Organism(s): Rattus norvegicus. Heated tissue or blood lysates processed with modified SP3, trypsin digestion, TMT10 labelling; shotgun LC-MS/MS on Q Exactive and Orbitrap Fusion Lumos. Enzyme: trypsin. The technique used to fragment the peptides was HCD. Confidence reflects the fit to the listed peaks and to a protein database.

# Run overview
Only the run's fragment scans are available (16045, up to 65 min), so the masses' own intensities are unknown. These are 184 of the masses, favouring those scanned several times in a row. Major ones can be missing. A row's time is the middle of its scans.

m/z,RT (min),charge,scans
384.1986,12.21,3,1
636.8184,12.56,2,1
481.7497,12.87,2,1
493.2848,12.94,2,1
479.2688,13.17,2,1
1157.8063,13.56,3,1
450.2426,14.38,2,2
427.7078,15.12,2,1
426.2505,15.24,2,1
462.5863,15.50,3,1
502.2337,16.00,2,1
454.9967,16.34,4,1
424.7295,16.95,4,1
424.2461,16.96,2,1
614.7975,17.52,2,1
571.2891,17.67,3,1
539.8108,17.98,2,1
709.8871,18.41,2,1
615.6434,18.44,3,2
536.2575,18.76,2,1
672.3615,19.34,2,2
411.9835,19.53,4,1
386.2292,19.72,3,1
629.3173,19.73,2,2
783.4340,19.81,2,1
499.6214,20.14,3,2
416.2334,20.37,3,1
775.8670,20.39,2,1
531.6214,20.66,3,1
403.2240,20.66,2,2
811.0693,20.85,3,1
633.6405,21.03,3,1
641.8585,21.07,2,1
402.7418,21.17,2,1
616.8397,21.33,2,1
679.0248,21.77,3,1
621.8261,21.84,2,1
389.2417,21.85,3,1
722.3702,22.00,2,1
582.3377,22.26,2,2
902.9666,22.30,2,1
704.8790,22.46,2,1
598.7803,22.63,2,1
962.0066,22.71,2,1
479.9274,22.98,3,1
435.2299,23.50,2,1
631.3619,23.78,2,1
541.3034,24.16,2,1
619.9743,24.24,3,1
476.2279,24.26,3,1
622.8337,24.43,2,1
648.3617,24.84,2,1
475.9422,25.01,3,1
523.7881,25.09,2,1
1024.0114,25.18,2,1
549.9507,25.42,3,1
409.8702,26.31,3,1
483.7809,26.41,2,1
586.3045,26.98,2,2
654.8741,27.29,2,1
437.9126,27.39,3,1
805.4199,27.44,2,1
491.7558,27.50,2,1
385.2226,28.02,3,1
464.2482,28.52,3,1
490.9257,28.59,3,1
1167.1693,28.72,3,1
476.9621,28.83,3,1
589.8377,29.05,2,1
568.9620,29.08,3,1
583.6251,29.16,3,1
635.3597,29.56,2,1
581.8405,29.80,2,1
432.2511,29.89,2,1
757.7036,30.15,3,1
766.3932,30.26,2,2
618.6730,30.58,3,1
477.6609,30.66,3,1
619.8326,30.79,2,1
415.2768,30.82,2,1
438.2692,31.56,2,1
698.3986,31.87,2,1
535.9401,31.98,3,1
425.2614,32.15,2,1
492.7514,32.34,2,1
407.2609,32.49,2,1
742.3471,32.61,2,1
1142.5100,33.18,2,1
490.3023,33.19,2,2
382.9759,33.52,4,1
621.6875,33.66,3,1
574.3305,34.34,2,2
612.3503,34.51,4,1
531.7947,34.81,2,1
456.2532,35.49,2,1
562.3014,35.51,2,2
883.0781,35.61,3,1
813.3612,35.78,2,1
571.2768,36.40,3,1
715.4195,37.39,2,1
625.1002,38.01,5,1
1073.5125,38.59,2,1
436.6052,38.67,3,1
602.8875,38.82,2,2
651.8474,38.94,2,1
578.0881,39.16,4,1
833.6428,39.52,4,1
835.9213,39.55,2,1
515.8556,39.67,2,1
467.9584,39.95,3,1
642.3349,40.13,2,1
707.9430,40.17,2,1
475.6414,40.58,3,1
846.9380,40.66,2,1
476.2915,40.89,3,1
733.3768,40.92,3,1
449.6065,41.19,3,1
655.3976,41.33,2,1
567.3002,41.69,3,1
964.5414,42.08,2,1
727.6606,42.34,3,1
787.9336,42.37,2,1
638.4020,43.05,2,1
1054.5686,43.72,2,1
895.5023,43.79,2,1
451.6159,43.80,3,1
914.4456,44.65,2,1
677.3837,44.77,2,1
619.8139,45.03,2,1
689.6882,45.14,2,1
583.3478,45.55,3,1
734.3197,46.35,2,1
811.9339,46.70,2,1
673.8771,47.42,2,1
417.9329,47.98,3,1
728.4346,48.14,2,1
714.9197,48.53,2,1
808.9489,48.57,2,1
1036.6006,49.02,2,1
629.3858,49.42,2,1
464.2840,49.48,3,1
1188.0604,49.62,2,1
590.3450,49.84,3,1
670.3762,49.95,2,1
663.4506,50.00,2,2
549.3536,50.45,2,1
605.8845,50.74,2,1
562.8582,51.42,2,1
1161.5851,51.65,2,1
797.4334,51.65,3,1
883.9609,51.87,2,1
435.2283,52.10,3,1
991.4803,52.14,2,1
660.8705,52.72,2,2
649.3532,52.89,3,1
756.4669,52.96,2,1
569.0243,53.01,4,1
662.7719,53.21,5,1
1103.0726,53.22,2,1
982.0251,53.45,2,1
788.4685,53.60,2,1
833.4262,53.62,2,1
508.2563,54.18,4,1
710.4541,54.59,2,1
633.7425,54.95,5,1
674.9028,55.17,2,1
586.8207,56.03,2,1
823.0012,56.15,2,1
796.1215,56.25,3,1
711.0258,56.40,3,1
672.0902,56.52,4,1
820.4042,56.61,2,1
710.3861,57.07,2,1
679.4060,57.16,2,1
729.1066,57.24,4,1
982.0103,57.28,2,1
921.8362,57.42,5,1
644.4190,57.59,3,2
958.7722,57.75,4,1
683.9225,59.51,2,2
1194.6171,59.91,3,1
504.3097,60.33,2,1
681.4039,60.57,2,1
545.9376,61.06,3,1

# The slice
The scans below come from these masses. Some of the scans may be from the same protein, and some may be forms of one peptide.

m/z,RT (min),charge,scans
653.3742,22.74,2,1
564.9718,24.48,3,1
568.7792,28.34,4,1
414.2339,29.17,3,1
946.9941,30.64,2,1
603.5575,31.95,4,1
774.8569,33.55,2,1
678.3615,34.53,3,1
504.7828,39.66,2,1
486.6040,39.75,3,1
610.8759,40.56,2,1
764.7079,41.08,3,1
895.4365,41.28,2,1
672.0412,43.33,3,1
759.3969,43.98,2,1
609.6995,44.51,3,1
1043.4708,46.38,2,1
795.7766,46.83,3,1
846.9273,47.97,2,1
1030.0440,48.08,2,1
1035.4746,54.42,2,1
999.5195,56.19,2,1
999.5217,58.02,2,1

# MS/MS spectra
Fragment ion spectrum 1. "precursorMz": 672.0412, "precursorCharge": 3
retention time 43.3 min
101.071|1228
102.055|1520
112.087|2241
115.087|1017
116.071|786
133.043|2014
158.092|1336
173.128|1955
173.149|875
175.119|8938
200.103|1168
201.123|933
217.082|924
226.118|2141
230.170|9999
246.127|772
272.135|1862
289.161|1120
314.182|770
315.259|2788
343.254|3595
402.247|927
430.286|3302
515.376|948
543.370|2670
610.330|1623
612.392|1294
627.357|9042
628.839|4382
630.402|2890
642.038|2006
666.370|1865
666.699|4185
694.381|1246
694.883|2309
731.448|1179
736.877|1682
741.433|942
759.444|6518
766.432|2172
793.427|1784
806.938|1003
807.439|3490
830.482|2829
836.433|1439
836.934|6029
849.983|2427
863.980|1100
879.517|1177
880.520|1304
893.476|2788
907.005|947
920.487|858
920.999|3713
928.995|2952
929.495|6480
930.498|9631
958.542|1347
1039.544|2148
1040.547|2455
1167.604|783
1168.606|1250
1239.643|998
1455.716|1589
What it could be:
  [+229.1629]-LSISEAQC[+57.0215]LRPQINR (high, 99%)
Explained peaks: 175.119 -> y1, 289.161 -> y2, 402.247 -> y3, 627.357 -> y5, 314.182 -> y5²⁺, 836.433 -> y14²⁺, 343.254 -> b1, 430.286 -> b2, 543.370 -> b3, 630.402 -> b4, 759.444 -> b5, 830.482 -> b6, 958.542 -> b7, 694.381 -> b10²⁺, 806.938 -> b12²⁺, 158.092 -> y1-NH3, 272.135 -> y2-NH3, 610.330 -> y5-NH3, 766.432 -> y6-NH3, 879.517 -> y7-NH3, 1039.544 -> y8-NH3, 1167.604 -> y9-NH3, 612.392 -> b4-H2O, 741.433 -> b5-H2O, 315.259 -> a1, 515.376 -> a3, 731.448 -> a5, 666.370 -> parent-NH3³⁺, 173.128 -> internal SI-CO, 200.103 -> internal AQ, 201.123 -> internal SI, 217.082 -> internal SE, 226.118 -> internal PQ, 101.071 -> imm(Q), 102.055 -> imm(E), 112.087 -> imm(R-NH3), 133.043 -> imm(C(cam)), 230.170 -> cleaved tag, 666.699 -> parent-NH3³⁺ isotope, 880.520 -> y7-NH3 isotope, 1040.547 -> y8-NH3 isotope

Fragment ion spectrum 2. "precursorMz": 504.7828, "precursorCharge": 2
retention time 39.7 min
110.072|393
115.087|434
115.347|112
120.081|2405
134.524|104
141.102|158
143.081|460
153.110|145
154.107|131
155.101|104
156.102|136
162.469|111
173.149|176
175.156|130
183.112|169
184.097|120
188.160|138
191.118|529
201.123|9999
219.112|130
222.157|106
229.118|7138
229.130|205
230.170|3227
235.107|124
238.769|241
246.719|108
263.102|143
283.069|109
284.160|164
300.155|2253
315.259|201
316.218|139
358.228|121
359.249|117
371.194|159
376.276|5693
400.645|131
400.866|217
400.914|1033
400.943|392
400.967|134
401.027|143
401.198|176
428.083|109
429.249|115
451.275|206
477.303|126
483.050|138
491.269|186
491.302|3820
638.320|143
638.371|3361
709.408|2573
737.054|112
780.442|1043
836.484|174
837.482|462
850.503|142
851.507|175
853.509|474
What it could be:
  DLAAFDK[+229.1629] (fairly high, 95%)
Explained peaks: 376.276 -> y1, 491.302 -> y2, 638.371 -> y3, 709.408 -> y4, 780.442 -> y5, 229.118 -> b2, 300.155 -> b3, 371.194 -> b4, 359.249 -> y1-NH3, 201.123 -> a2, 115.087 -> internal AA-CO, 143.081 -> internal AA, 191.118 -> internal AF-CO, 219.112 -> internal AF, 235.107 -> internal FD-CO, 263.102 -> internal FD, 120.081 -> imm(F), 230.170 -> cleaved tag

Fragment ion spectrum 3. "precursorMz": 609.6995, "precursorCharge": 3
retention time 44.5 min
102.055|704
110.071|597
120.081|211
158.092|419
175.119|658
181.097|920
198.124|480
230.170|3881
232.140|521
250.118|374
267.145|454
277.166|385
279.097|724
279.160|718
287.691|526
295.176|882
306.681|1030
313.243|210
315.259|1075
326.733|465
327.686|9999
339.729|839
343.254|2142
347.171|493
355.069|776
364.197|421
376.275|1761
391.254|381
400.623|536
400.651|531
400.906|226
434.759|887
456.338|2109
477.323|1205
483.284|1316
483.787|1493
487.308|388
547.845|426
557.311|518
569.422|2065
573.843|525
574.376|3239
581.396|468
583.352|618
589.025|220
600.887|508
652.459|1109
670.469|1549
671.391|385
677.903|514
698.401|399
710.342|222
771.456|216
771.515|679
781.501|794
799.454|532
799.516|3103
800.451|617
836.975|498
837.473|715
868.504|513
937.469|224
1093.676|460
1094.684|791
What it could be: no reliable match

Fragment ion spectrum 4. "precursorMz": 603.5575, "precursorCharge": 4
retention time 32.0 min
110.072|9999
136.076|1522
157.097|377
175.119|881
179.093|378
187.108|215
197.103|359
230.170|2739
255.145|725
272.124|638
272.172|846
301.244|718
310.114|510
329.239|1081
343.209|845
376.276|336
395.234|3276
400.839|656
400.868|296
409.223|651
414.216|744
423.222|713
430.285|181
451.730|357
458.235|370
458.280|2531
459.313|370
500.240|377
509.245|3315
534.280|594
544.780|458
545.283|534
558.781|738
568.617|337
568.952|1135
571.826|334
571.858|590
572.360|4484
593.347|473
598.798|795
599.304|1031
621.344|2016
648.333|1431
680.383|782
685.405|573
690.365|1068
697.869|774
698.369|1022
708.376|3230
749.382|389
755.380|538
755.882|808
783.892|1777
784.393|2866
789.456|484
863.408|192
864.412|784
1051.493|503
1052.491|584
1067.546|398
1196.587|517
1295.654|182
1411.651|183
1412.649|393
What it could be:
  [+229.1629]-VEYSHGDVVEYDC[+57.0215]K[+229.1629]PR (high, 99%)
Explained peaks: 175.119 -> y1, 272.172 -> y2, 789.456 -> y4, 395.234 -> y4²⁺, 1067.546 -> y6, 534.280 -> y6²⁺, 1196.587 -> y7, 598.798 -> y7²⁺, 1295.654 -> y8, 648.333 -> y8²⁺, 697.869 -> y9²⁺, 755.380 -> y10²⁺, 783.892 -> y11²⁺, 568.617 -> y12³⁺, 329.239 -> b1, 458.280 -> b2, 621.344 -> b3, 708.376 -> b4, 423.222 -> b5²⁺, 451.730 -> b6²⁺, 509.245 -> b7²⁺, 558.781 -> b8²⁺, 255.145 -> y2-NH3, 690.365 -> b4-H2O, 414.216 -> b5-H2O²⁺, 500.240 -> b7-H2O²⁺, 301.244 -> a1, 430.285 -> a2, 593.347 -> a3, 680.383 -> a4, 599.304 -> parent-NH3⁴⁺, 272.124 -> internal GDV, 310.114 -> internal HGD, 110.072 -> imm(H), 136.076 -> imm(Y), 230.170 -> cleaved tag, 698.369 -> y9²⁺ isotope, 755.882 -> y10²⁺ isotope, 784.393 -> y11²⁺ isotope

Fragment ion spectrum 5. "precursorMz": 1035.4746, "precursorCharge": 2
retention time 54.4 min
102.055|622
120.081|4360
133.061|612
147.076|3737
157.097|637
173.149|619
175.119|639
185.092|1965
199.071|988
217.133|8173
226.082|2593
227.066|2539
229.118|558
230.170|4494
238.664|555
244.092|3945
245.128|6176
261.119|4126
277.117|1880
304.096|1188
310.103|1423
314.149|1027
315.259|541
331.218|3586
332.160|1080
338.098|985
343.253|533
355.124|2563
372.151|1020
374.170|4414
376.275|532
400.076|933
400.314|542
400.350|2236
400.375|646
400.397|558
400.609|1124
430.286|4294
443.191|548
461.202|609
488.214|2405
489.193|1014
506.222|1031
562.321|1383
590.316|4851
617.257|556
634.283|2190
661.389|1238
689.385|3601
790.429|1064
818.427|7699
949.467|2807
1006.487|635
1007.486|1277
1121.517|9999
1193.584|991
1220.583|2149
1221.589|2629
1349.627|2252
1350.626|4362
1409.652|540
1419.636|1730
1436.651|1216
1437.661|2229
What it could be:
  [+229.1629]-TVC[+57.0215]VEMGDVESPFENQ (high, 99%)
Explained peaks: 147.076 -> y1, 261.119 -> y2, 634.283 -> y5, 331.218 -> b1, 430.286 -> b2, 590.316 -> b3, 689.385 -> b4, 818.427 -> b5, 949.467 -> b6, 1006.487 -> b7, 1121.517 -> b8, 1220.583 -> b9, 1349.627 -> b10, 1436.651 -> b11, 244.092 -> y2-NH3, 372.151 -> y3-H2O, 617.257 -> y5-NH3, 562.321 -> a3, 661.389 -> a4, 790.429 -> a5, 157.097 -> internal SP-CO, 185.092 -> internal SP, 217.133 -> internal PF-CO, 229.118 -> internal VE, 245.128 -> internal PF, 277.117 -> internal FE, 304.096 -> internal MGD, 314.149 -> internal SPF-H2O, 332.160 -> internal SPF, 374.170 -> internal PFE, 461.202 -> internal ESPF, 488.214 -> internal VC[+57.0215]VE, 102.055 -> imm(E), 120.081 -> imm(F), 230.170 -> cleaved tag, 1221.589 -> b9 isotope

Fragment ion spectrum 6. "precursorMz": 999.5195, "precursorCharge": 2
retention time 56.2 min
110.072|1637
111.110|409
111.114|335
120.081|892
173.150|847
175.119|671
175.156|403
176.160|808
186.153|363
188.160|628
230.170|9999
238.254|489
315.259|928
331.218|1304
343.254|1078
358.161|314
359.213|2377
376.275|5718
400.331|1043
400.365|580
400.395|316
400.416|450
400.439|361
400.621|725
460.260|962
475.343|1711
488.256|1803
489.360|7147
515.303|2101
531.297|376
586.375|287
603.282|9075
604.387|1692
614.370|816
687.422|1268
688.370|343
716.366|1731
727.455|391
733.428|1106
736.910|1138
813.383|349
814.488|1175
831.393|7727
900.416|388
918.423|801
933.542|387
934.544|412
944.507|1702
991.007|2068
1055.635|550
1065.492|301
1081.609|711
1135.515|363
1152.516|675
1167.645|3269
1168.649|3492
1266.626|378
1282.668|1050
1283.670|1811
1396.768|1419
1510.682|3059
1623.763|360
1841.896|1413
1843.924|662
What it could be:
  [+229.1629]-EEDLN[+0.9840]SFSIEDLK[+229.1629] (high, 99%)
Explained peaks: 376.275 -> y1, 489.360 -> y2, 604.387 -> y3, 733.428 -> y4, 933.542 -> y6, 1167.645 -> y8, 1282.668 -> y9, 359.213 -> b1, 488.256 -> b2, 603.282 -> b3, 716.366 -> b4, 831.393 -> b5, 918.423 -> b6, 1065.492 -> b7, 1152.516 -> b8, 586.375 -> y3-H2O, 813.383 -> b5-H2O, 900.416 -> b6-H2O, 331.218 -> a1, 460.260 -> a2, 688.370 -> a4, 991.007 -> parent-NH3²⁺, 358.161 -> internal EDL, 120.081 -> imm(F), 230.170 -> cleaved tag, 934.544 -> y6 isotope, 1168.649 -> y8 isotope

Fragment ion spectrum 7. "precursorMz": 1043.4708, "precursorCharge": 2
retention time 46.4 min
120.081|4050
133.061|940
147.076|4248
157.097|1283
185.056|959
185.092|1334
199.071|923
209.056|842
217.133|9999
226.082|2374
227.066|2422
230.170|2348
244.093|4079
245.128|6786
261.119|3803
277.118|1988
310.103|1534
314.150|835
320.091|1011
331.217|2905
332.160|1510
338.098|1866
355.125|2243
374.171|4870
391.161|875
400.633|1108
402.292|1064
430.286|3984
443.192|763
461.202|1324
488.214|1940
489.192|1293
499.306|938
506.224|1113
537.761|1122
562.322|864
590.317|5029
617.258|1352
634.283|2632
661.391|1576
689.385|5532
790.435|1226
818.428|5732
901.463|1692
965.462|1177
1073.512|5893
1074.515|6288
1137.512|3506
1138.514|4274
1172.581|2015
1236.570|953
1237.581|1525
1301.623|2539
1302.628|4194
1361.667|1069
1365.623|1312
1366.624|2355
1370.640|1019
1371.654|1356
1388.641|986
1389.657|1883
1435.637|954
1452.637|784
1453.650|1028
Compared with scan 5, the neutral mass is about 15.99 Da heavier. The peaks in common include that scan's b1, b2, b3, b4, b5, y1, y2 and y5. Moved by the same mass: that scan's b6 to 965.462, b8 to 1137.512, b9 to 1236.570, b10 to 1365.623.
What it could be:
  [+229.1629]-TVC[+57.0215]VEM[+15.9949]GDVESPFENQ (high, 99%)
Explained peaks: 147.076 -> y1, 261.119 -> y2, 634.283 -> y5, 331.217 -> b1, 430.286 -> b2, 590.317 -> b3, 689.385 -> b4, 818.428 -> b5, 965.462 -> b6, 1137.512 -> b8, 1236.570 -> b9, 1365.623 -> b10, 244.093 -> y2-NH3, 617.258 -> y5-NH3, 901.463 -> b6-CH4SO, 1073.512 -> b8-CH4SO, 1172.581 -> b9-CH4SO, 1301.623 -> b10-CH4SO, 402.292 -> a2, 562.322 -> a3, 661.391 -> a4, 790.435 -> a5, 314.150 -> internal SPF-H2O, 320.091 -> internal M[+15.9949]GD, 332.160 -> internal SPF, 374.171 -> internal PFE, 391.161 -> internal FEN, 461.202 -> internal ESPF, 488.214 -> internal VC[+57.0215]VE, 120.081 -> imm(F), 230.170 -> cleaved tag, 1074.515 -> b8-CH4SO isotope, 1138.514 -> b8 isotope

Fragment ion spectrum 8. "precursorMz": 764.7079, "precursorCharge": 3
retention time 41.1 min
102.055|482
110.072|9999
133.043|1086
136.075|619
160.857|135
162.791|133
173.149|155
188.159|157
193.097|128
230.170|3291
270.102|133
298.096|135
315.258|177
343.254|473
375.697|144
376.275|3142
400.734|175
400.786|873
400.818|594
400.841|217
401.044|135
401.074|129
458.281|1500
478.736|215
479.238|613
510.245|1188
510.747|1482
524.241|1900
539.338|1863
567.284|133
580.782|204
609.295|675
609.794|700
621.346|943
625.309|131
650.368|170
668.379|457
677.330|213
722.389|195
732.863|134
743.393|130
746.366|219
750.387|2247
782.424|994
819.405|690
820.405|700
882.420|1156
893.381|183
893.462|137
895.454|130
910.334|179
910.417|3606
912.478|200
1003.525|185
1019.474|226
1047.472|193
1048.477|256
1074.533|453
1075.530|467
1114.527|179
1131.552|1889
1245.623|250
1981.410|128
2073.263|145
What it could be:
  [+229.1629]-LDYEC[+57.0215]HIGYENEYK[+229.1629] picked at isotope +1 (high, 99%)
Explained peaks: 376.275 -> y1, 539.338 -> y2, 668.379 -> y3, 782.424 -> y4, 1074.533 -> y6, 1131.552 -> y7, 343.254 -> b1, 458.281 -> b2, 621.346 -> b3, 750.387 -> b4, 910.417 -> b5, 1047.472 -> b6, 524.241 -> b6²⁺, 580.782 -> b7²⁺, 609.295 -> b8²⁺, 650.368 -> y3-H2O, 893.462 -> y5-H2O, 1114.527 -> y7-NH3, 315.258 -> a1, 722.389 -> a4, 882.420 -> a5, 1019.474 -> a6, 270.102 -> internal C[+57.0215]H-CO, 298.096 -> internal C[+57.0215]H, 102.055 -> imm(E), 110.072 -> imm(H), 133.043 -> imm(C(cam)), 136.075 -> imm(Y), 230.170 -> cleaved tag, 609.794 -> b8²⁺ isotope, 1048.477 -> b6 isotope, 1075.530 -> y6 isotope

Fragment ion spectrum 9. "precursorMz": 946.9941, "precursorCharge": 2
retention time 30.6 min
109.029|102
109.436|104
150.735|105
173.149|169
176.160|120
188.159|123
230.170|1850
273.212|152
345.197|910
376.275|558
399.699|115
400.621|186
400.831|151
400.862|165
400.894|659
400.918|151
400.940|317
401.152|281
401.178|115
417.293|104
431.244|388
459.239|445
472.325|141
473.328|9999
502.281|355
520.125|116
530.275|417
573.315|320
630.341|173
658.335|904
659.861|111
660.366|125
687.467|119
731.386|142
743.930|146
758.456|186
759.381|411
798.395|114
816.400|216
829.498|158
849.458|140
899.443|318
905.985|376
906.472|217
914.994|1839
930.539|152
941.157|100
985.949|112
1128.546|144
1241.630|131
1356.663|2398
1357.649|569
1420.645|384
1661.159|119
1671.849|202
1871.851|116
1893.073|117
What it could be:
  [+229.1629]-DNAQTGM[+15.9949]TAGLDPK[+229.1629] (high, 99%)
Explained peaks: 376.275 -> y1, 473.328 -> y2, 758.456 -> y5, 829.498 -> y6, 930.539 -> y7, 345.197 -> b1, 459.239 -> b2, 530.275 -> b3, 658.335 -> b4, 759.381 -> b5, 816.400 -> b6, 1420.645 -> b12, 798.395 -> b6-H2O, 899.443 -> b7-CH4SO, 1128.546 -> b10-CH4SO, 1241.630 -> b11-CH4SO, 1356.663 -> b12-CH4SO, 431.244 -> a2, 502.281 -> a3, 630.341 -> a4, 731.386 -> a5, 914.994 -> parent-CH4SO²⁺, 230.170 -> cleaved tag

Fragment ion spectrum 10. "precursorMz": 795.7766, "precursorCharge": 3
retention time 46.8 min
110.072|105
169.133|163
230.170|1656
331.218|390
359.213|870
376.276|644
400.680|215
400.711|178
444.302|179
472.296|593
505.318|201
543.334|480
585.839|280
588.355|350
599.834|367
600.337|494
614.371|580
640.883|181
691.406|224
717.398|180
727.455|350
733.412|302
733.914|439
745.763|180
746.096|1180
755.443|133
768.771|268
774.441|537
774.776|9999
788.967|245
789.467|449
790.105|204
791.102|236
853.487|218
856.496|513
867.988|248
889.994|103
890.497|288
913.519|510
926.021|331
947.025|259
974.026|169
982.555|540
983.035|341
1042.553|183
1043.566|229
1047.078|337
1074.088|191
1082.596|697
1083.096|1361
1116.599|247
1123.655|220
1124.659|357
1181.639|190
What it could be:
  [+229.1629]-EIAALEGERPLPVEM[+15.9949]EK[+229.1629] (high, 99%)
Explained peaks: 376.276 -> y1, 505.318 -> y2, 359.213 -> b1, 472.296 -> b2, 543.334 -> b3, 614.371 -> b4, 727.455 -> b5, 856.496 -> b6, 913.519 -> b7, 1042.553 -> b8, 599.834 -> b9²⁺, 588.355 -> y3-CH4SO, 717.398 -> y4-CH4SO, 1123.655 -> y8-CH4SO, 1181.639 -> b9-NH3, 331.218 -> a1, 444.302 -> a2, 774.441 -> parent-CH4SO³⁺, 790.105 -> parent-NH3³⁺, 230.170 -> cleaved tag, 600.337 -> b9²⁺ isotope, 1043.566 -> b8 isotope

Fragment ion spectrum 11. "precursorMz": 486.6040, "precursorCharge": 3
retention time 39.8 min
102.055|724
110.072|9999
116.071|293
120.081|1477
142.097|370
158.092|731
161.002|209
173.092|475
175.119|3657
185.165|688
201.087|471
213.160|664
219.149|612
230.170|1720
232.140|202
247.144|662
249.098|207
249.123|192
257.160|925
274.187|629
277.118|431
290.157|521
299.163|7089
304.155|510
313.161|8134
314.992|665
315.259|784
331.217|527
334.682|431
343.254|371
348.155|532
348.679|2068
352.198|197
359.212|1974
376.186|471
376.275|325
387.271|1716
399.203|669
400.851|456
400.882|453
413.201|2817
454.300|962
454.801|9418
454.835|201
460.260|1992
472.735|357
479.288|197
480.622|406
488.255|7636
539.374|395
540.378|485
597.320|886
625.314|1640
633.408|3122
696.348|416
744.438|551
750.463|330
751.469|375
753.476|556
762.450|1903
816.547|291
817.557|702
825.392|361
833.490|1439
What it could be:
  [+229.1629]-EEHAEFVLVR (high, 99%)
Explained peaks: 175.119 -> y1, 274.187 -> y2, 387.271 -> y3, 633.408 -> y5, 762.450 -> y6, 833.490 -> y7, 359.212 -> b1, 488.255 -> b2, 625.314 -> b3, 313.161 -> b3²⁺, 696.348 -> b4, 348.679 -> b4²⁺, 825.392 -> b5, 413.201 -> b5²⁺, 158.092 -> y1-NH3, 257.160 -> y2-NH3, 744.438 -> y6-H2O, 304.155 -> b3-H2O²⁺, 331.217 -> a1, 460.260 -> a2, 597.320 -> a3, 173.092 -> internal AE-CO, 185.165 -> internal VL-CO, 201.087 -> internal AE, 213.160 -> internal VL, 219.149 -> internal FV-CO, 247.144 -> internal FV, 249.123 -> internal EF-CO, 277.118 -> internal EF, 348.155 -> internal AEF, 376.186 -> internal EFV, 102.055 -> imm(E), 110.072 -> imm(H), 120.081 -> imm(F), 230.170 -> cleaved tag

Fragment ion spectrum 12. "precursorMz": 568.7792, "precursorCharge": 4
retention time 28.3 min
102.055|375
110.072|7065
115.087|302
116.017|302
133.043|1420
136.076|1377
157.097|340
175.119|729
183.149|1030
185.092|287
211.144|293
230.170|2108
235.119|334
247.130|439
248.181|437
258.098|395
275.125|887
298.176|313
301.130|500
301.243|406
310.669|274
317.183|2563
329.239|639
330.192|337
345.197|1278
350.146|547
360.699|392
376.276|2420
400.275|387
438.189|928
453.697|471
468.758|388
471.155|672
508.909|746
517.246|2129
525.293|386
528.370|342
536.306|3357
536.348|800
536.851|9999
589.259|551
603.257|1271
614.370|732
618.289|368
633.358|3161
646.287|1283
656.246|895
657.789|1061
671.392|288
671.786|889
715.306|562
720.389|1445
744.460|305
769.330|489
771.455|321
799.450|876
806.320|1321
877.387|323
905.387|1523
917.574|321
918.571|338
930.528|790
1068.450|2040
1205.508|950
What it could be:
  [+229.1629]-N[+0.9840]GDEC[+57.0215]VYHHPISPC[+57.0215]K[+229.1629] (high, 99%)
Explained peaks: 376.276 -> y1, 536.306 -> y2, 633.358 -> y3, 317.183 -> y3²⁺, 720.389 -> y4, 360.699 -> y4²⁺, 930.528 -> y6, 345.197 -> b1, 517.246 -> b3, 646.287 -> b4, 806.320 -> b5, 905.387 -> b6, 1068.450 -> b7, 1205.508 -> b8, 603.257 -> b8²⁺, 671.786 -> b9²⁺, 525.293 -> y7-H2O²⁺, 618.289 -> a4, 877.387 -> a6, 157.097 -> internal SP-CO, 183.149 -> internal PI-CO, 185.092 -> internal SP, 211.144 -> internal PI, 235.119 -> internal HP, 247.130 -> internal HH-CO, 275.125 -> internal HH, 298.176 -> internal PIS, 301.130 -> internal YH, 438.189 -> internal YHH, 102.055 -> imm(E), 110.072 -> imm(H), 133.043 -> imm(C(cam)), 136.076 -> imm(Y), 230.170 -> cleaved tag

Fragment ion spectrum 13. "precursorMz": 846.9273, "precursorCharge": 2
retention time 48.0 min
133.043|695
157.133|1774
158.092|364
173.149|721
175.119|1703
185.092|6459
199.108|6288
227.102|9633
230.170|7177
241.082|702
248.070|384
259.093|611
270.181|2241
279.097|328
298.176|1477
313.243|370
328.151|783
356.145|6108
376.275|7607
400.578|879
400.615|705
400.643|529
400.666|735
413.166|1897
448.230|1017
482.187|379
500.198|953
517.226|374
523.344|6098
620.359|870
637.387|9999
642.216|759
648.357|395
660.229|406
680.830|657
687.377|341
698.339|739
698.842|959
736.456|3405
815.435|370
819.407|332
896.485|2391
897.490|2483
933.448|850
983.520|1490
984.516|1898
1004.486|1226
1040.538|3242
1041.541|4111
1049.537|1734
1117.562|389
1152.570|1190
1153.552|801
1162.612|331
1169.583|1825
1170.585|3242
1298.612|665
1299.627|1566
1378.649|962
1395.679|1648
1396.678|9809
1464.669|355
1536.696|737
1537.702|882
What it could be:
  [+42.0106]-AAIPEEGSC[+57.0215]VNFK[+229.1629] (high, 99%)
Explained peaks: 376.275 -> y1, 523.344 -> y2, 637.387 -> y3, 736.456 -> y4, 896.485 -> y5, 983.520 -> y6, 1040.538 -> y7, 1169.583 -> y8, 1298.612 -> y9, 1395.679 -> y10, 698.339 -> y10²⁺, 185.092 -> b2, 298.176 -> b3, 620.359 -> y3-NH3, 1378.649 -> y10-NH3, 270.181 -> a3, 356.145 -> internal PEE, 413.166 -> internal PEEG, 500.198 -> internal PEEGS, 660.229 -> internal PEEGSC[+57.0215], 133.043 -> imm(C(cam)), 230.170 -> cleaved tag, 698.842 -> y10²⁺ isotope, 897.490 -> y5 isotope, 1041.541 -> y7 isotope

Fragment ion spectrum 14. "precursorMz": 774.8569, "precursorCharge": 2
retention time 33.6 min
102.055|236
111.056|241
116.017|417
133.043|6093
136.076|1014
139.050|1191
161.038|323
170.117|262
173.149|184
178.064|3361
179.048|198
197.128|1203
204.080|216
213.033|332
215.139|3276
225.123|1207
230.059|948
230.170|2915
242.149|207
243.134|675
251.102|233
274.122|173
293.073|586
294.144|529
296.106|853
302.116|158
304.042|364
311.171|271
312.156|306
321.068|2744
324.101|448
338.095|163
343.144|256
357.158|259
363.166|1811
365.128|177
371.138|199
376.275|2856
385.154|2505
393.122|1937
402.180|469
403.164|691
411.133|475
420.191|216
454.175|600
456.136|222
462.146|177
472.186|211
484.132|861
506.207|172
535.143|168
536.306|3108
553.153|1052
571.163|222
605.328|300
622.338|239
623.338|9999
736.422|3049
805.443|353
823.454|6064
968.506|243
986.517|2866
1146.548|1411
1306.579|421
What it could be:
  EIC[+57.0215]C[+57.0215]YSISC[+57.0215]K[+229.1629] (high, 99%)
Explained peaks: 376.275 -> y1, 536.306 -> y2, 623.338 -> y3, 736.422 -> y4, 823.454 -> y5, 986.517 -> y6, 1146.548 -> y7, 1306.579 -> y8, 243.134 -> b2, 403.164 -> b3, 605.328 -> y3-H2O, 805.443 -> y5-H2O, 968.506 -> y6-H2O, 225.123 -> b2-H2O, 385.154 -> b3-H2O, 102.055 -> a1, 215.139 -> a2, 251.102 -> internal YS, 274.122 -> internal IC[+57.0215], 293.073 -> internal C[+57.0215]C[+57.0215]-CO, 296.106 -> internal C[+57.0215]Y-CO, 321.068 -> internal C[+57.0215]C[+57.0215], 324.101 -> internal C[+57.0215]Y, 393.122 -> internal C[+57.0215]YS-H2O, 411.133 -> internal C[+57.0215]YS, 484.132 -> internal C[+57.0215]C[+57.0215]Y, 571.163 -> internal C[+57.0215]C[+57.0215]YS, 133.043 -> imm(C(cam)), 136.076 -> imm(Y), 230.170 -> cleaved tag

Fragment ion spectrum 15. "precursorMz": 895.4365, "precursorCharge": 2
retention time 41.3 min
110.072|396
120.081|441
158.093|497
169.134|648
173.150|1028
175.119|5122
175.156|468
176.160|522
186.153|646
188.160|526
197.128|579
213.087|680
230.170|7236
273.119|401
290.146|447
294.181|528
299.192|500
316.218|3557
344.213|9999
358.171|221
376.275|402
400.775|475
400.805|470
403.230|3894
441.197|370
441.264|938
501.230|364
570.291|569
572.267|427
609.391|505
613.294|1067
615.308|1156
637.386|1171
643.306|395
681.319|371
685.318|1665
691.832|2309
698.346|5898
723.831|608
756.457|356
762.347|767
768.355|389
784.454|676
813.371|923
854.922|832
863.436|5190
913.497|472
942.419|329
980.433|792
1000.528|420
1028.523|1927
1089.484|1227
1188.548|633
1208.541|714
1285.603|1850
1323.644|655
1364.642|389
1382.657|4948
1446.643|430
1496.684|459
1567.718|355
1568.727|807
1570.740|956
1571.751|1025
What it could be:
  [+229.1629]-NPPVFEDM[+15.9949]PDIDR (high, 99%)
Explained peaks: 175.119 -> y1, 290.146 -> y2, 403.230 -> y3, 615.308 -> y5, 762.347 -> y6, 1446.643 -> y12, 723.831 -> y12²⁺, 344.213 -> b1, 441.264 -> b2, 637.386 -> b4, 784.454 -> b5, 913.497 -> b6, 1028.523 -> b7, 158.093 -> y1-NH3, 273.119 -> y2-NH3, 501.230 -> y4-NH3, 698.346 -> y6-CH4SO, 813.371 -> y7-CH4SO, 942.419 -> y8-CH4SO, 1089.484 -> y9-CH4SO, 1188.548 -> y10-CH4SO, 1285.603 -> y11-CH4SO, 1382.657 -> y12-CH4SO, 691.832 -> y12-CH4SO²⁺, 1323.644 -> b10-CH4SO, 316.218 -> a1, 609.391 -> a4, 756.457 -> a5, 1000.528 -> a7, 863.436 -> parent-CH4SO²⁺, 294.181 -> internal PPV, 441.197 -> internal PDID, 570.291 -> internal PPVFE, 685.318 -> internal PPVFED, 120.081 -> imm(F), 230.170 -> cleaved tag

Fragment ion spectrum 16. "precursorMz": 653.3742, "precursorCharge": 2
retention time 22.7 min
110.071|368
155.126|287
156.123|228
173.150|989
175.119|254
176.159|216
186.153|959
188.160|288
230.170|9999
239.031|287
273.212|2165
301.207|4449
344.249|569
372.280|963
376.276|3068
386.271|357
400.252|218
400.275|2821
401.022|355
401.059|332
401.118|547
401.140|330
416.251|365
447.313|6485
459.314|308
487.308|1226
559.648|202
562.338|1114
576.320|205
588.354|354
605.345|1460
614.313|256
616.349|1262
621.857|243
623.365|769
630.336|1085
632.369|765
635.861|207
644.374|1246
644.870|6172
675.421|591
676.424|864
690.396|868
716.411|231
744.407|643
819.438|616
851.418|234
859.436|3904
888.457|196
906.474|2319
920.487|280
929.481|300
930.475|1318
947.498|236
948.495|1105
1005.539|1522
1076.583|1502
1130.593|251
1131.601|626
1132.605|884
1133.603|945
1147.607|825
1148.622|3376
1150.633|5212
What it could be:
  [+229.1629]-AVSEQDAK[+229.1629] (high, 99%)
Explained peaks: 376.276 -> y1, 447.313 -> y2, 562.338 -> y3, 690.396 -> y4, 819.438 -> y5, 906.474 -> y6, 1005.539 -> y7, 301.207 -> b1, 400.275 -> b2, 487.308 -> b3, 616.349 -> b4, 744.407 -> b5, 859.436 -> b6, 930.475 -> b7, 888.457 -> y6-H2O, 273.212 -> a1, 372.280 -> a2, 459.314 -> a3, 588.354 -> a4, 716.411 -> a5, 644.374 -> parent-H2O²⁺, 230.170 -> cleaved tag

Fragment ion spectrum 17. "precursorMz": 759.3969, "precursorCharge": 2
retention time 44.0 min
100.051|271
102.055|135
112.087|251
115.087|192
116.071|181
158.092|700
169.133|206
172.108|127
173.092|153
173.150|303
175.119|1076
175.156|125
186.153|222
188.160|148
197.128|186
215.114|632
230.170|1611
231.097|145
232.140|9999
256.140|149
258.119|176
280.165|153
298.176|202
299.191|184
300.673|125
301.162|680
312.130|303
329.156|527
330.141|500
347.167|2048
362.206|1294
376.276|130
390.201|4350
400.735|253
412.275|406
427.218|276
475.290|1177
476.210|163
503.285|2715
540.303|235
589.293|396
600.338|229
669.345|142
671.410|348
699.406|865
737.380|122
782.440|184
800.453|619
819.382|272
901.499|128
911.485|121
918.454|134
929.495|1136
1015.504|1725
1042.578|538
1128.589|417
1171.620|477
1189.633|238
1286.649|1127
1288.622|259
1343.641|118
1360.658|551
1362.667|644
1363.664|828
What it could be:
  [+229.1629]-C[+57.0215]LPVTELEN[+0.9840]GR (high, 99%)
Explained peaks: 175.119 -> y1, 232.140 -> y2, 347.167 -> y3, 476.210 -> y4, 589.293 -> y5, 819.382 -> y7, 918.454 -> y8, 1015.504 -> y9, 1128.589 -> y10, 390.201 -> b1, 503.285 -> b2, 600.338 -> b3, 699.406 -> b4, 800.453 -> b5, 929.495 -> b6, 1042.578 -> b7, 1171.620 -> b8, 1286.649 -> b9, 158.092 -> y1-NH3, 215.114 -> y2-NH3, 329.156 -> y3-H2O, 330.141 -> y3-NH3, 782.440 -> b5-H2O, 911.485 -> b6-H2O, 362.206 -> a1, 475.290 -> a2, 671.410 -> a4, 901.499 -> a6, 169.133 -> internal PV-CO, 197.128 -> internal PV, 231.097 -> internal TE, 280.165 -> internal PVT-H2O, 298.176 -> internal PVT, 427.218 -> internal PVTE, 540.303 -> internal PVTEL, 669.345 -> internal PVTELE, 102.055 -> imm(E), 112.087 -> imm(R-NH3), 230.170 -> cleaved tag

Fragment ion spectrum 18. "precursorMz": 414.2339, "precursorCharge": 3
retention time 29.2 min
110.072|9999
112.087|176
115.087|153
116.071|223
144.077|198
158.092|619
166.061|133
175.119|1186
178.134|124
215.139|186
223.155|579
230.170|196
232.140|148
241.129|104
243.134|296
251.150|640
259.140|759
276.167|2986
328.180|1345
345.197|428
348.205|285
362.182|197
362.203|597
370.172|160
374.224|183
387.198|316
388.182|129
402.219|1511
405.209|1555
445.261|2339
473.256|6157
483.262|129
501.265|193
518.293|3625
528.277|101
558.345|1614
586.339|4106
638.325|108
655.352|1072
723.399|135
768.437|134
What it could be:
  [+229.1629]-DGALHLETR (high, 99%)
Explained peaks: 175.119 -> y1, 276.167 -> y2, 405.209 -> y3, 518.293 -> y4, 655.352 -> y5, 328.180 -> y5²⁺, 768.437 -> y6, 345.197 -> b1, 402.219 -> b2, 473.256 -> b3, 586.339 -> b4, 723.399 -> b5, 362.203 -> b5²⁺, 483.262 -> b7²⁺, 158.092 -> y1-NH3, 259.140 -> y2-NH3, 387.198 -> y3-H2O, 388.182 -> y3-NH3, 501.265 -> y4-NH3, 638.325 -> y5-NH3, 374.224 -> a2, 445.261 -> a3, 558.345 -> a4, 215.139 -> internal LE-CO, 223.155 -> internal LH-CO, 243.134 -> internal LE, 251.150 -> internal LH, 110.072 -> imm(H), 112.087 -> imm(R-NH3), 230.170 -> cleaved tag

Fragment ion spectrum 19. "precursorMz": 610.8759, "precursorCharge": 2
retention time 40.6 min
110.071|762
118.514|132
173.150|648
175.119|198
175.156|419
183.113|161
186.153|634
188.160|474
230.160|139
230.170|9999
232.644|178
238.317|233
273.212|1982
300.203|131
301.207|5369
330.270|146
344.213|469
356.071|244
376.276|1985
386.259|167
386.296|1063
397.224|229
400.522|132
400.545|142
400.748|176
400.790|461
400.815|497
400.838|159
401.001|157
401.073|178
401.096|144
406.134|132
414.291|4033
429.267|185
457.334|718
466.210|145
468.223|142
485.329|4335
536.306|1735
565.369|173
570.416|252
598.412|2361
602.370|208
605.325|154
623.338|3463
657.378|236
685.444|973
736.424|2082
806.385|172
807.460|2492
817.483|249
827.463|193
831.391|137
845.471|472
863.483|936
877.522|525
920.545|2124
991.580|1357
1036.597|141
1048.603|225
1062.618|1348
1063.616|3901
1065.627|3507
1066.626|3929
What it could be:
  [+229.1629]-ALALSC[+57.0215]K[+229.1629] (high, 99%)
Explained peaks: 376.276 -> y1, 536.306 -> y2, 623.338 -> y3, 736.424 -> y4, 807.460 -> y5, 920.545 -> y6, 301.207 -> b1, 414.291 -> b2, 485.329 -> b3, 598.412 -> b4, 685.444 -> b5, 845.471 -> b6, 605.325 -> y3-H2O, 827.463 -> b6-H2O, 273.212 -> a1, 386.296 -> a2, 457.334 -> a3, 570.416 -> a4, 817.483 -> a6, 230.170 -> cleaved tag

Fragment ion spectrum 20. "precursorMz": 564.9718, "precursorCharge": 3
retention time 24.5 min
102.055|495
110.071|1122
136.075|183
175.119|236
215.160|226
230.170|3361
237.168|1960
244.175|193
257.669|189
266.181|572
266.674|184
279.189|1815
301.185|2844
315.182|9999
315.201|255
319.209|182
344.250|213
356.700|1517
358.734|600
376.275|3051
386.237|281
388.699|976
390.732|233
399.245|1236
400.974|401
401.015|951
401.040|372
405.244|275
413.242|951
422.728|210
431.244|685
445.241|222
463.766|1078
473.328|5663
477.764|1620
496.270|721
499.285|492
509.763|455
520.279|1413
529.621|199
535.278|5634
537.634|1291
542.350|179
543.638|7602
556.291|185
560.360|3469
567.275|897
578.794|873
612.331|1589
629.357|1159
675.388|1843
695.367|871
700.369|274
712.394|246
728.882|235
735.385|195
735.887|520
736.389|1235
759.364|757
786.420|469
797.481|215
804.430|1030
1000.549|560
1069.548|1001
What it could be:
  [+229.1629]-RAGDM[+15.9949]LEDSPK[+229.1629] (high, 99%)
Explained peaks: 376.275 -> y1, 473.328 -> y2, 237.168 -> y2²⁺, 560.360 -> y3, 675.388 -> y4, 804.430 -> y5, 257.669 -> b3²⁺, 629.357 -> b4, 315.182 -> b4²⁺, 388.699 -> b5²⁺, 445.241 -> b6²⁺, 509.763 -> b7²⁺, 567.275 -> b8²⁺, 542.350 -> y3-H2O, 786.420 -> y5-H2O, 1000.549 -> y7-CH4SO, 612.331 -> b4-NH3, 712.394 -> b5-CH4SO, 759.364 -> b5-NH3, 1069.548 -> b8-CH4SO, 543.638 -> parent-CH4SO³⁺, 102.055 -> imm(E), 230.170 -> cleaved tag

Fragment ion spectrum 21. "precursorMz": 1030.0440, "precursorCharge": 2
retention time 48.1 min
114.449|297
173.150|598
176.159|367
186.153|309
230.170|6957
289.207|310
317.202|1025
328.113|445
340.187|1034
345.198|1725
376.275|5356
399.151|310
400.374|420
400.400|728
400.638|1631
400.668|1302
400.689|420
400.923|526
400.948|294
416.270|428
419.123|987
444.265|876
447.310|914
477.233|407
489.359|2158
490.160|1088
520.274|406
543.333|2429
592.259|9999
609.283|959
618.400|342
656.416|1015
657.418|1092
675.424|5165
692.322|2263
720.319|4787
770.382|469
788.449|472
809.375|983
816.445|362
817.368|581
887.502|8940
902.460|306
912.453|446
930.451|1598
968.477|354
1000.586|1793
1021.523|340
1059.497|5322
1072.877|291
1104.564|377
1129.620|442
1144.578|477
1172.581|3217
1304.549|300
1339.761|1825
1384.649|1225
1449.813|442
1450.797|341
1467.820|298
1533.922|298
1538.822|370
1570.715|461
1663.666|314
What it could be:
  [+229.1629]-SC[+57.0215]DQPLEIPN[+0.9840]GEIK[+229.1629] (high, 99%)
Explained peaks: 376.275 -> y1, 489.359 -> y2, 618.400 -> y3, 675.424 -> y4, 887.502 -> y6, 1000.586 -> y7, 1129.620 -> y8, 1339.761 -> y10, 1467.820 -> y11, 317.202 -> b1, 477.233 -> b2, 592.259 -> b3, 720.319 -> b4, 817.368 -> b5, 930.451 -> b6, 1059.497 -> b7, 1172.581 -> b8, 1384.649 -> b10, 1570.715 -> b12, 657.418 -> y4-H2O, 1449.813 -> y11-H2O, 1450.797 -> y11-NH3, 912.453 -> b6-H2O, 289.207 -> a1, 692.322 -> a4, 902.460 -> a6, 1144.578 -> a8, 1021.523 -> parent-NH3²⁺, 340.187 -> internal PLE, 399.151 -> internal PN[+0.9840]GE, 230.170 -> cleaved tag

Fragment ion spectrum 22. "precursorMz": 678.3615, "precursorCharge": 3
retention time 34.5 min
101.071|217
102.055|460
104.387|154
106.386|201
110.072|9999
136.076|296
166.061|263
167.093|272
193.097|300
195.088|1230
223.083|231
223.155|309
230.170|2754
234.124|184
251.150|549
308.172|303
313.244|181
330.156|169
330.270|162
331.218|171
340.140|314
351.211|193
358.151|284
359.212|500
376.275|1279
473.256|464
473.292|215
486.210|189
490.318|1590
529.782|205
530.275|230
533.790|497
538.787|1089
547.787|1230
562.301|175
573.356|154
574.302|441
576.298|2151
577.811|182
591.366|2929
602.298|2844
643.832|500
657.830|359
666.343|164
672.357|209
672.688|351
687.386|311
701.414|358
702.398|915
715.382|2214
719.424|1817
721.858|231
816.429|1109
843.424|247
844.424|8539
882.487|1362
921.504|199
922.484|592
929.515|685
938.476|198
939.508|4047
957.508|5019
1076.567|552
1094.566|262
What it could be:
  [+229.1629]-ENELELHGYQTNK[+229.1629] (high, 99%)
Explained peaks: 376.275 -> y1, 490.318 -> y2, 591.366 -> y3, 719.424 -> y4, 882.487 -> y5, 939.508 -> y6, 1076.567 -> y7, 538.787 -> y7²⁺, 359.212 -> b1, 473.256 -> b2, 602.298 -> b3, 715.382 -> b4, 844.424 -> b5, 957.508 -> b6, 1094.566 -> b7, 547.787 -> b7²⁺, 576.298 -> b8²⁺, 657.830 -> b9²⁺, 721.858 -> b10²⁺, 473.292 -> y2-NH3, 573.356 -> y3-H2O, 701.414 -> y4-H2O, 702.398 -> y4-NH3, 351.211 -> y4-H2O²⁺, 921.504 -> y6-H2O, 922.484 -> y6-NH3, 529.782 -> y7-H2O²⁺, 530.275 -> y7-NH3²⁺, 331.218 -> a1, 574.302 -> a3, 687.386 -> a4, 816.429 -> a5, 929.515 -> a6, 672.357 -> parent-H2O³⁺, 672.688 -> parent-NH3³⁺, 167.093 -> internal HG-CO, 195.088 -> internal HG, 223.155 -> internal LH-CO, 251.150 -> internal LH, 308.172 -> internal LHG, 358.151 -> internal HGY, 486.210 -> internal HGYQ, 101.071 -> imm(Q), 102.055 -> imm(E), 110.072 -> imm(H), 136.076 -> imm(Y), 230.170 -> cleaved tag

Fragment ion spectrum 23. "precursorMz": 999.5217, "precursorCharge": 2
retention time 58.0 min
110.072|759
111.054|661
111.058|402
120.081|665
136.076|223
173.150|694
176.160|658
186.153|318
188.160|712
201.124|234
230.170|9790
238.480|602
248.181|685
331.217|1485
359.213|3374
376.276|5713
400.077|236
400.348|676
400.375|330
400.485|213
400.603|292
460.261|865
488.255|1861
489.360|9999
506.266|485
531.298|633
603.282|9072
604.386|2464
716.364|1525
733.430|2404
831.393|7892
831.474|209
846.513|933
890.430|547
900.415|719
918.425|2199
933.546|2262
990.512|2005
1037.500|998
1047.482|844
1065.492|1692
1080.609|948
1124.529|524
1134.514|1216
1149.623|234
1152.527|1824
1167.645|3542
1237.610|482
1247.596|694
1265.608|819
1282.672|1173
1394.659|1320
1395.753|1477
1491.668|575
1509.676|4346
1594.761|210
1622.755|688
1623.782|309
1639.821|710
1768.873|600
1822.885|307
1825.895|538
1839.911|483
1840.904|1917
The same precursor as scan 6, but 2 min later. Shared peaks include scan 6's b8, y1, y2, y3, y4, y6, y8 and y9.
What it could be:
  [+229.1629]-EEDLN[+0.9840]SFSIEDLK[+229.1629] (high, 99%)
Explained peaks: 376.276 -> y1, 489.360 -> y2, 604.386 -> y3, 733.430 -> y4, 846.513 -> y5, 933.546 -> y6, 1080.609 -> y7, 1167.645 -> y8, 1282.672 -> y9, 1395.753 -> y10, 1639.821 -> y12, 359.213 -> b1, 488.255 -> b2, 603.282 -> b3, 716.364 -> b4, 831.393 -> b5, 918.425 -> b6, 1065.492 -> b7, 1152.527 -> b8, 1265.608 -> b9, 1394.659 -> b10, 1509.676 -> b11, 1622.755 -> b12, 900.415 -> b6-H2O, 1047.482 -> b7-H2O, 1134.514 -> b8-H2O, 1247.596 -> b9-H2O, 1491.668 -> b11-H2O, 331.217 -> a1, 460.261 -> a2, 890.430 -> a6, 1037.500 -> a7, 1124.529 -> a8, 1237.610 -> a9, 1594.761 -> a12, 990.512 -> parent-H2O²⁺, 201.124 -> internal SI, 120.081 -> imm(F), 230.170 -> cleaved tag

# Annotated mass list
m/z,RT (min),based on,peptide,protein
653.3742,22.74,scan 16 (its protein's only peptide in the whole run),[+229.1629]-AVSEQDAK[+229.1629],Th (rests on one peptide)
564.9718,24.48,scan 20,[+229.1629]-RAGDM[+15.9949]LEDSPK[+229.1629],Hdgf
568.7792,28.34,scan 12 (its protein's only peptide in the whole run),[+229.1629]-N[+0.9840]GDEC[+57.0215]VYHHPISPC[+57.0215]K[+229.1629],Zc3h14 (rests on one peptide)
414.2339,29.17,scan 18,[+229.1629]-DGALHLETR,Cr2
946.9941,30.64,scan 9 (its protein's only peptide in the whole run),[+229.1629]-DNAQTGM[+15.9949]TAGLDPK[+229.1629],Limd1 (rests on one peptide)
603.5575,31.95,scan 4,[+229.1629]-VEYSHGDVVEYDC[+57.0215]K[+229.1629]PR,Cfh
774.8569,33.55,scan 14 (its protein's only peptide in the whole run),EIC[+57.0215]C[+57.0215]YSISC[+57.0215]K[+229.1629],Arl8b (rests on one peptide)
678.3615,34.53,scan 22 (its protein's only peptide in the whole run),[+229.1629]-ENELELHGYQTNK[+229.1629],Cystatin domain-containing protein (A0ABK0M930) (rests on one peptide)
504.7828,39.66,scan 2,DLAAFDK[+229.1629],Lta4h
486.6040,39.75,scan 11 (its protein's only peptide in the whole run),[+229.1629]-EEHAEFVLVR,Satb1 (rests on one peptide)
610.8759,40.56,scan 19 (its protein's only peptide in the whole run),[+229.1629]-ALALSC[+57.0215]K[+229.1629],Rad1 (rests on one peptide)
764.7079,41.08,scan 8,[+229.1629]-LDYEC[+57.0215]HIGYENEYK[+229.1629] picked at isotope +1,Cfh
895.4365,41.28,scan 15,[+229.1629]-NPPVFEDM[+15.9949]PDIDR,Il18
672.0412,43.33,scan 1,[+229.1629]-LSISEAQC[+57.0215]LRPQINR,Cr2
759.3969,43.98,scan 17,[+229.1629]-C[+57.0215]LPVTELEN[+0.9840]GR,Cfh
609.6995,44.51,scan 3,unlabelled,-
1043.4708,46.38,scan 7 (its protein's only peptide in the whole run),[+229.1629]-TVC[+57.0215]VEM[+15.9949]GDVESPFENQ,Aldh9a1 (rests on one peptide)
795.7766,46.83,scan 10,[+229.1629]-EIAALEGERPLPVEM[+15.9949]EK[+229.1629],Hdgf
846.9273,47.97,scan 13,[+42.0106]-AAIPEEGSC[+57.0215]VNFK[+229.1629],Il18
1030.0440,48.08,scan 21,[+229.1629]-SC[+57.0215]DQPLEIPN[+0.9840]GEIK[+229.1629],Cfh
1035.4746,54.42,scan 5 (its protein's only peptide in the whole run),[+229.1629]-TVC[+57.0215]VEMGDVESPFENQ,Aldh9a1 (rests on one peptide)
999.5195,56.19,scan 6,[+229.1629]-EEDLN[+0.9840]SFSIEDLK[+229.1629],Lta4h
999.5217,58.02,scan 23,[+229.1629]-EEDLN[+0.9840]SFSIEDLK[+229.1629],Lta4h

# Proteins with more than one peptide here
- Scans 1 and 18: 2 peptides of Complement component receptor 1-like protein (Cr2, D3Z9F7). These scans cover residues 722-736 and 1386-1394 of its 1406 residues.
- Scans 2, 6 and 23: 2 peptides of Leukotriene A-4 hydrolase (Lta4h, P30349). These scans cover residues 481-493 and 574-580 of its 611 residues.
- Scans 4, 8, 17 and 21: 4 peptides of Complement factor H (Cfh, Q91YB6). These scans cover residues 146-156, 532-545, 628-641 and 646-661 of its 1236 residues.
- Scans 10 and 20: 2 peptides of Hepatoma-derived growth factor (Hdgf, Q8VHK7). These scans cover residues 157-167 and 181-197 of its 237 residues.
- Scans 13 and 15: 2 peptides of Interleukin-18 (Il18, A0A8I5ZXP8). These scans cover residues 2-14 and 62-74 of its 203 residues.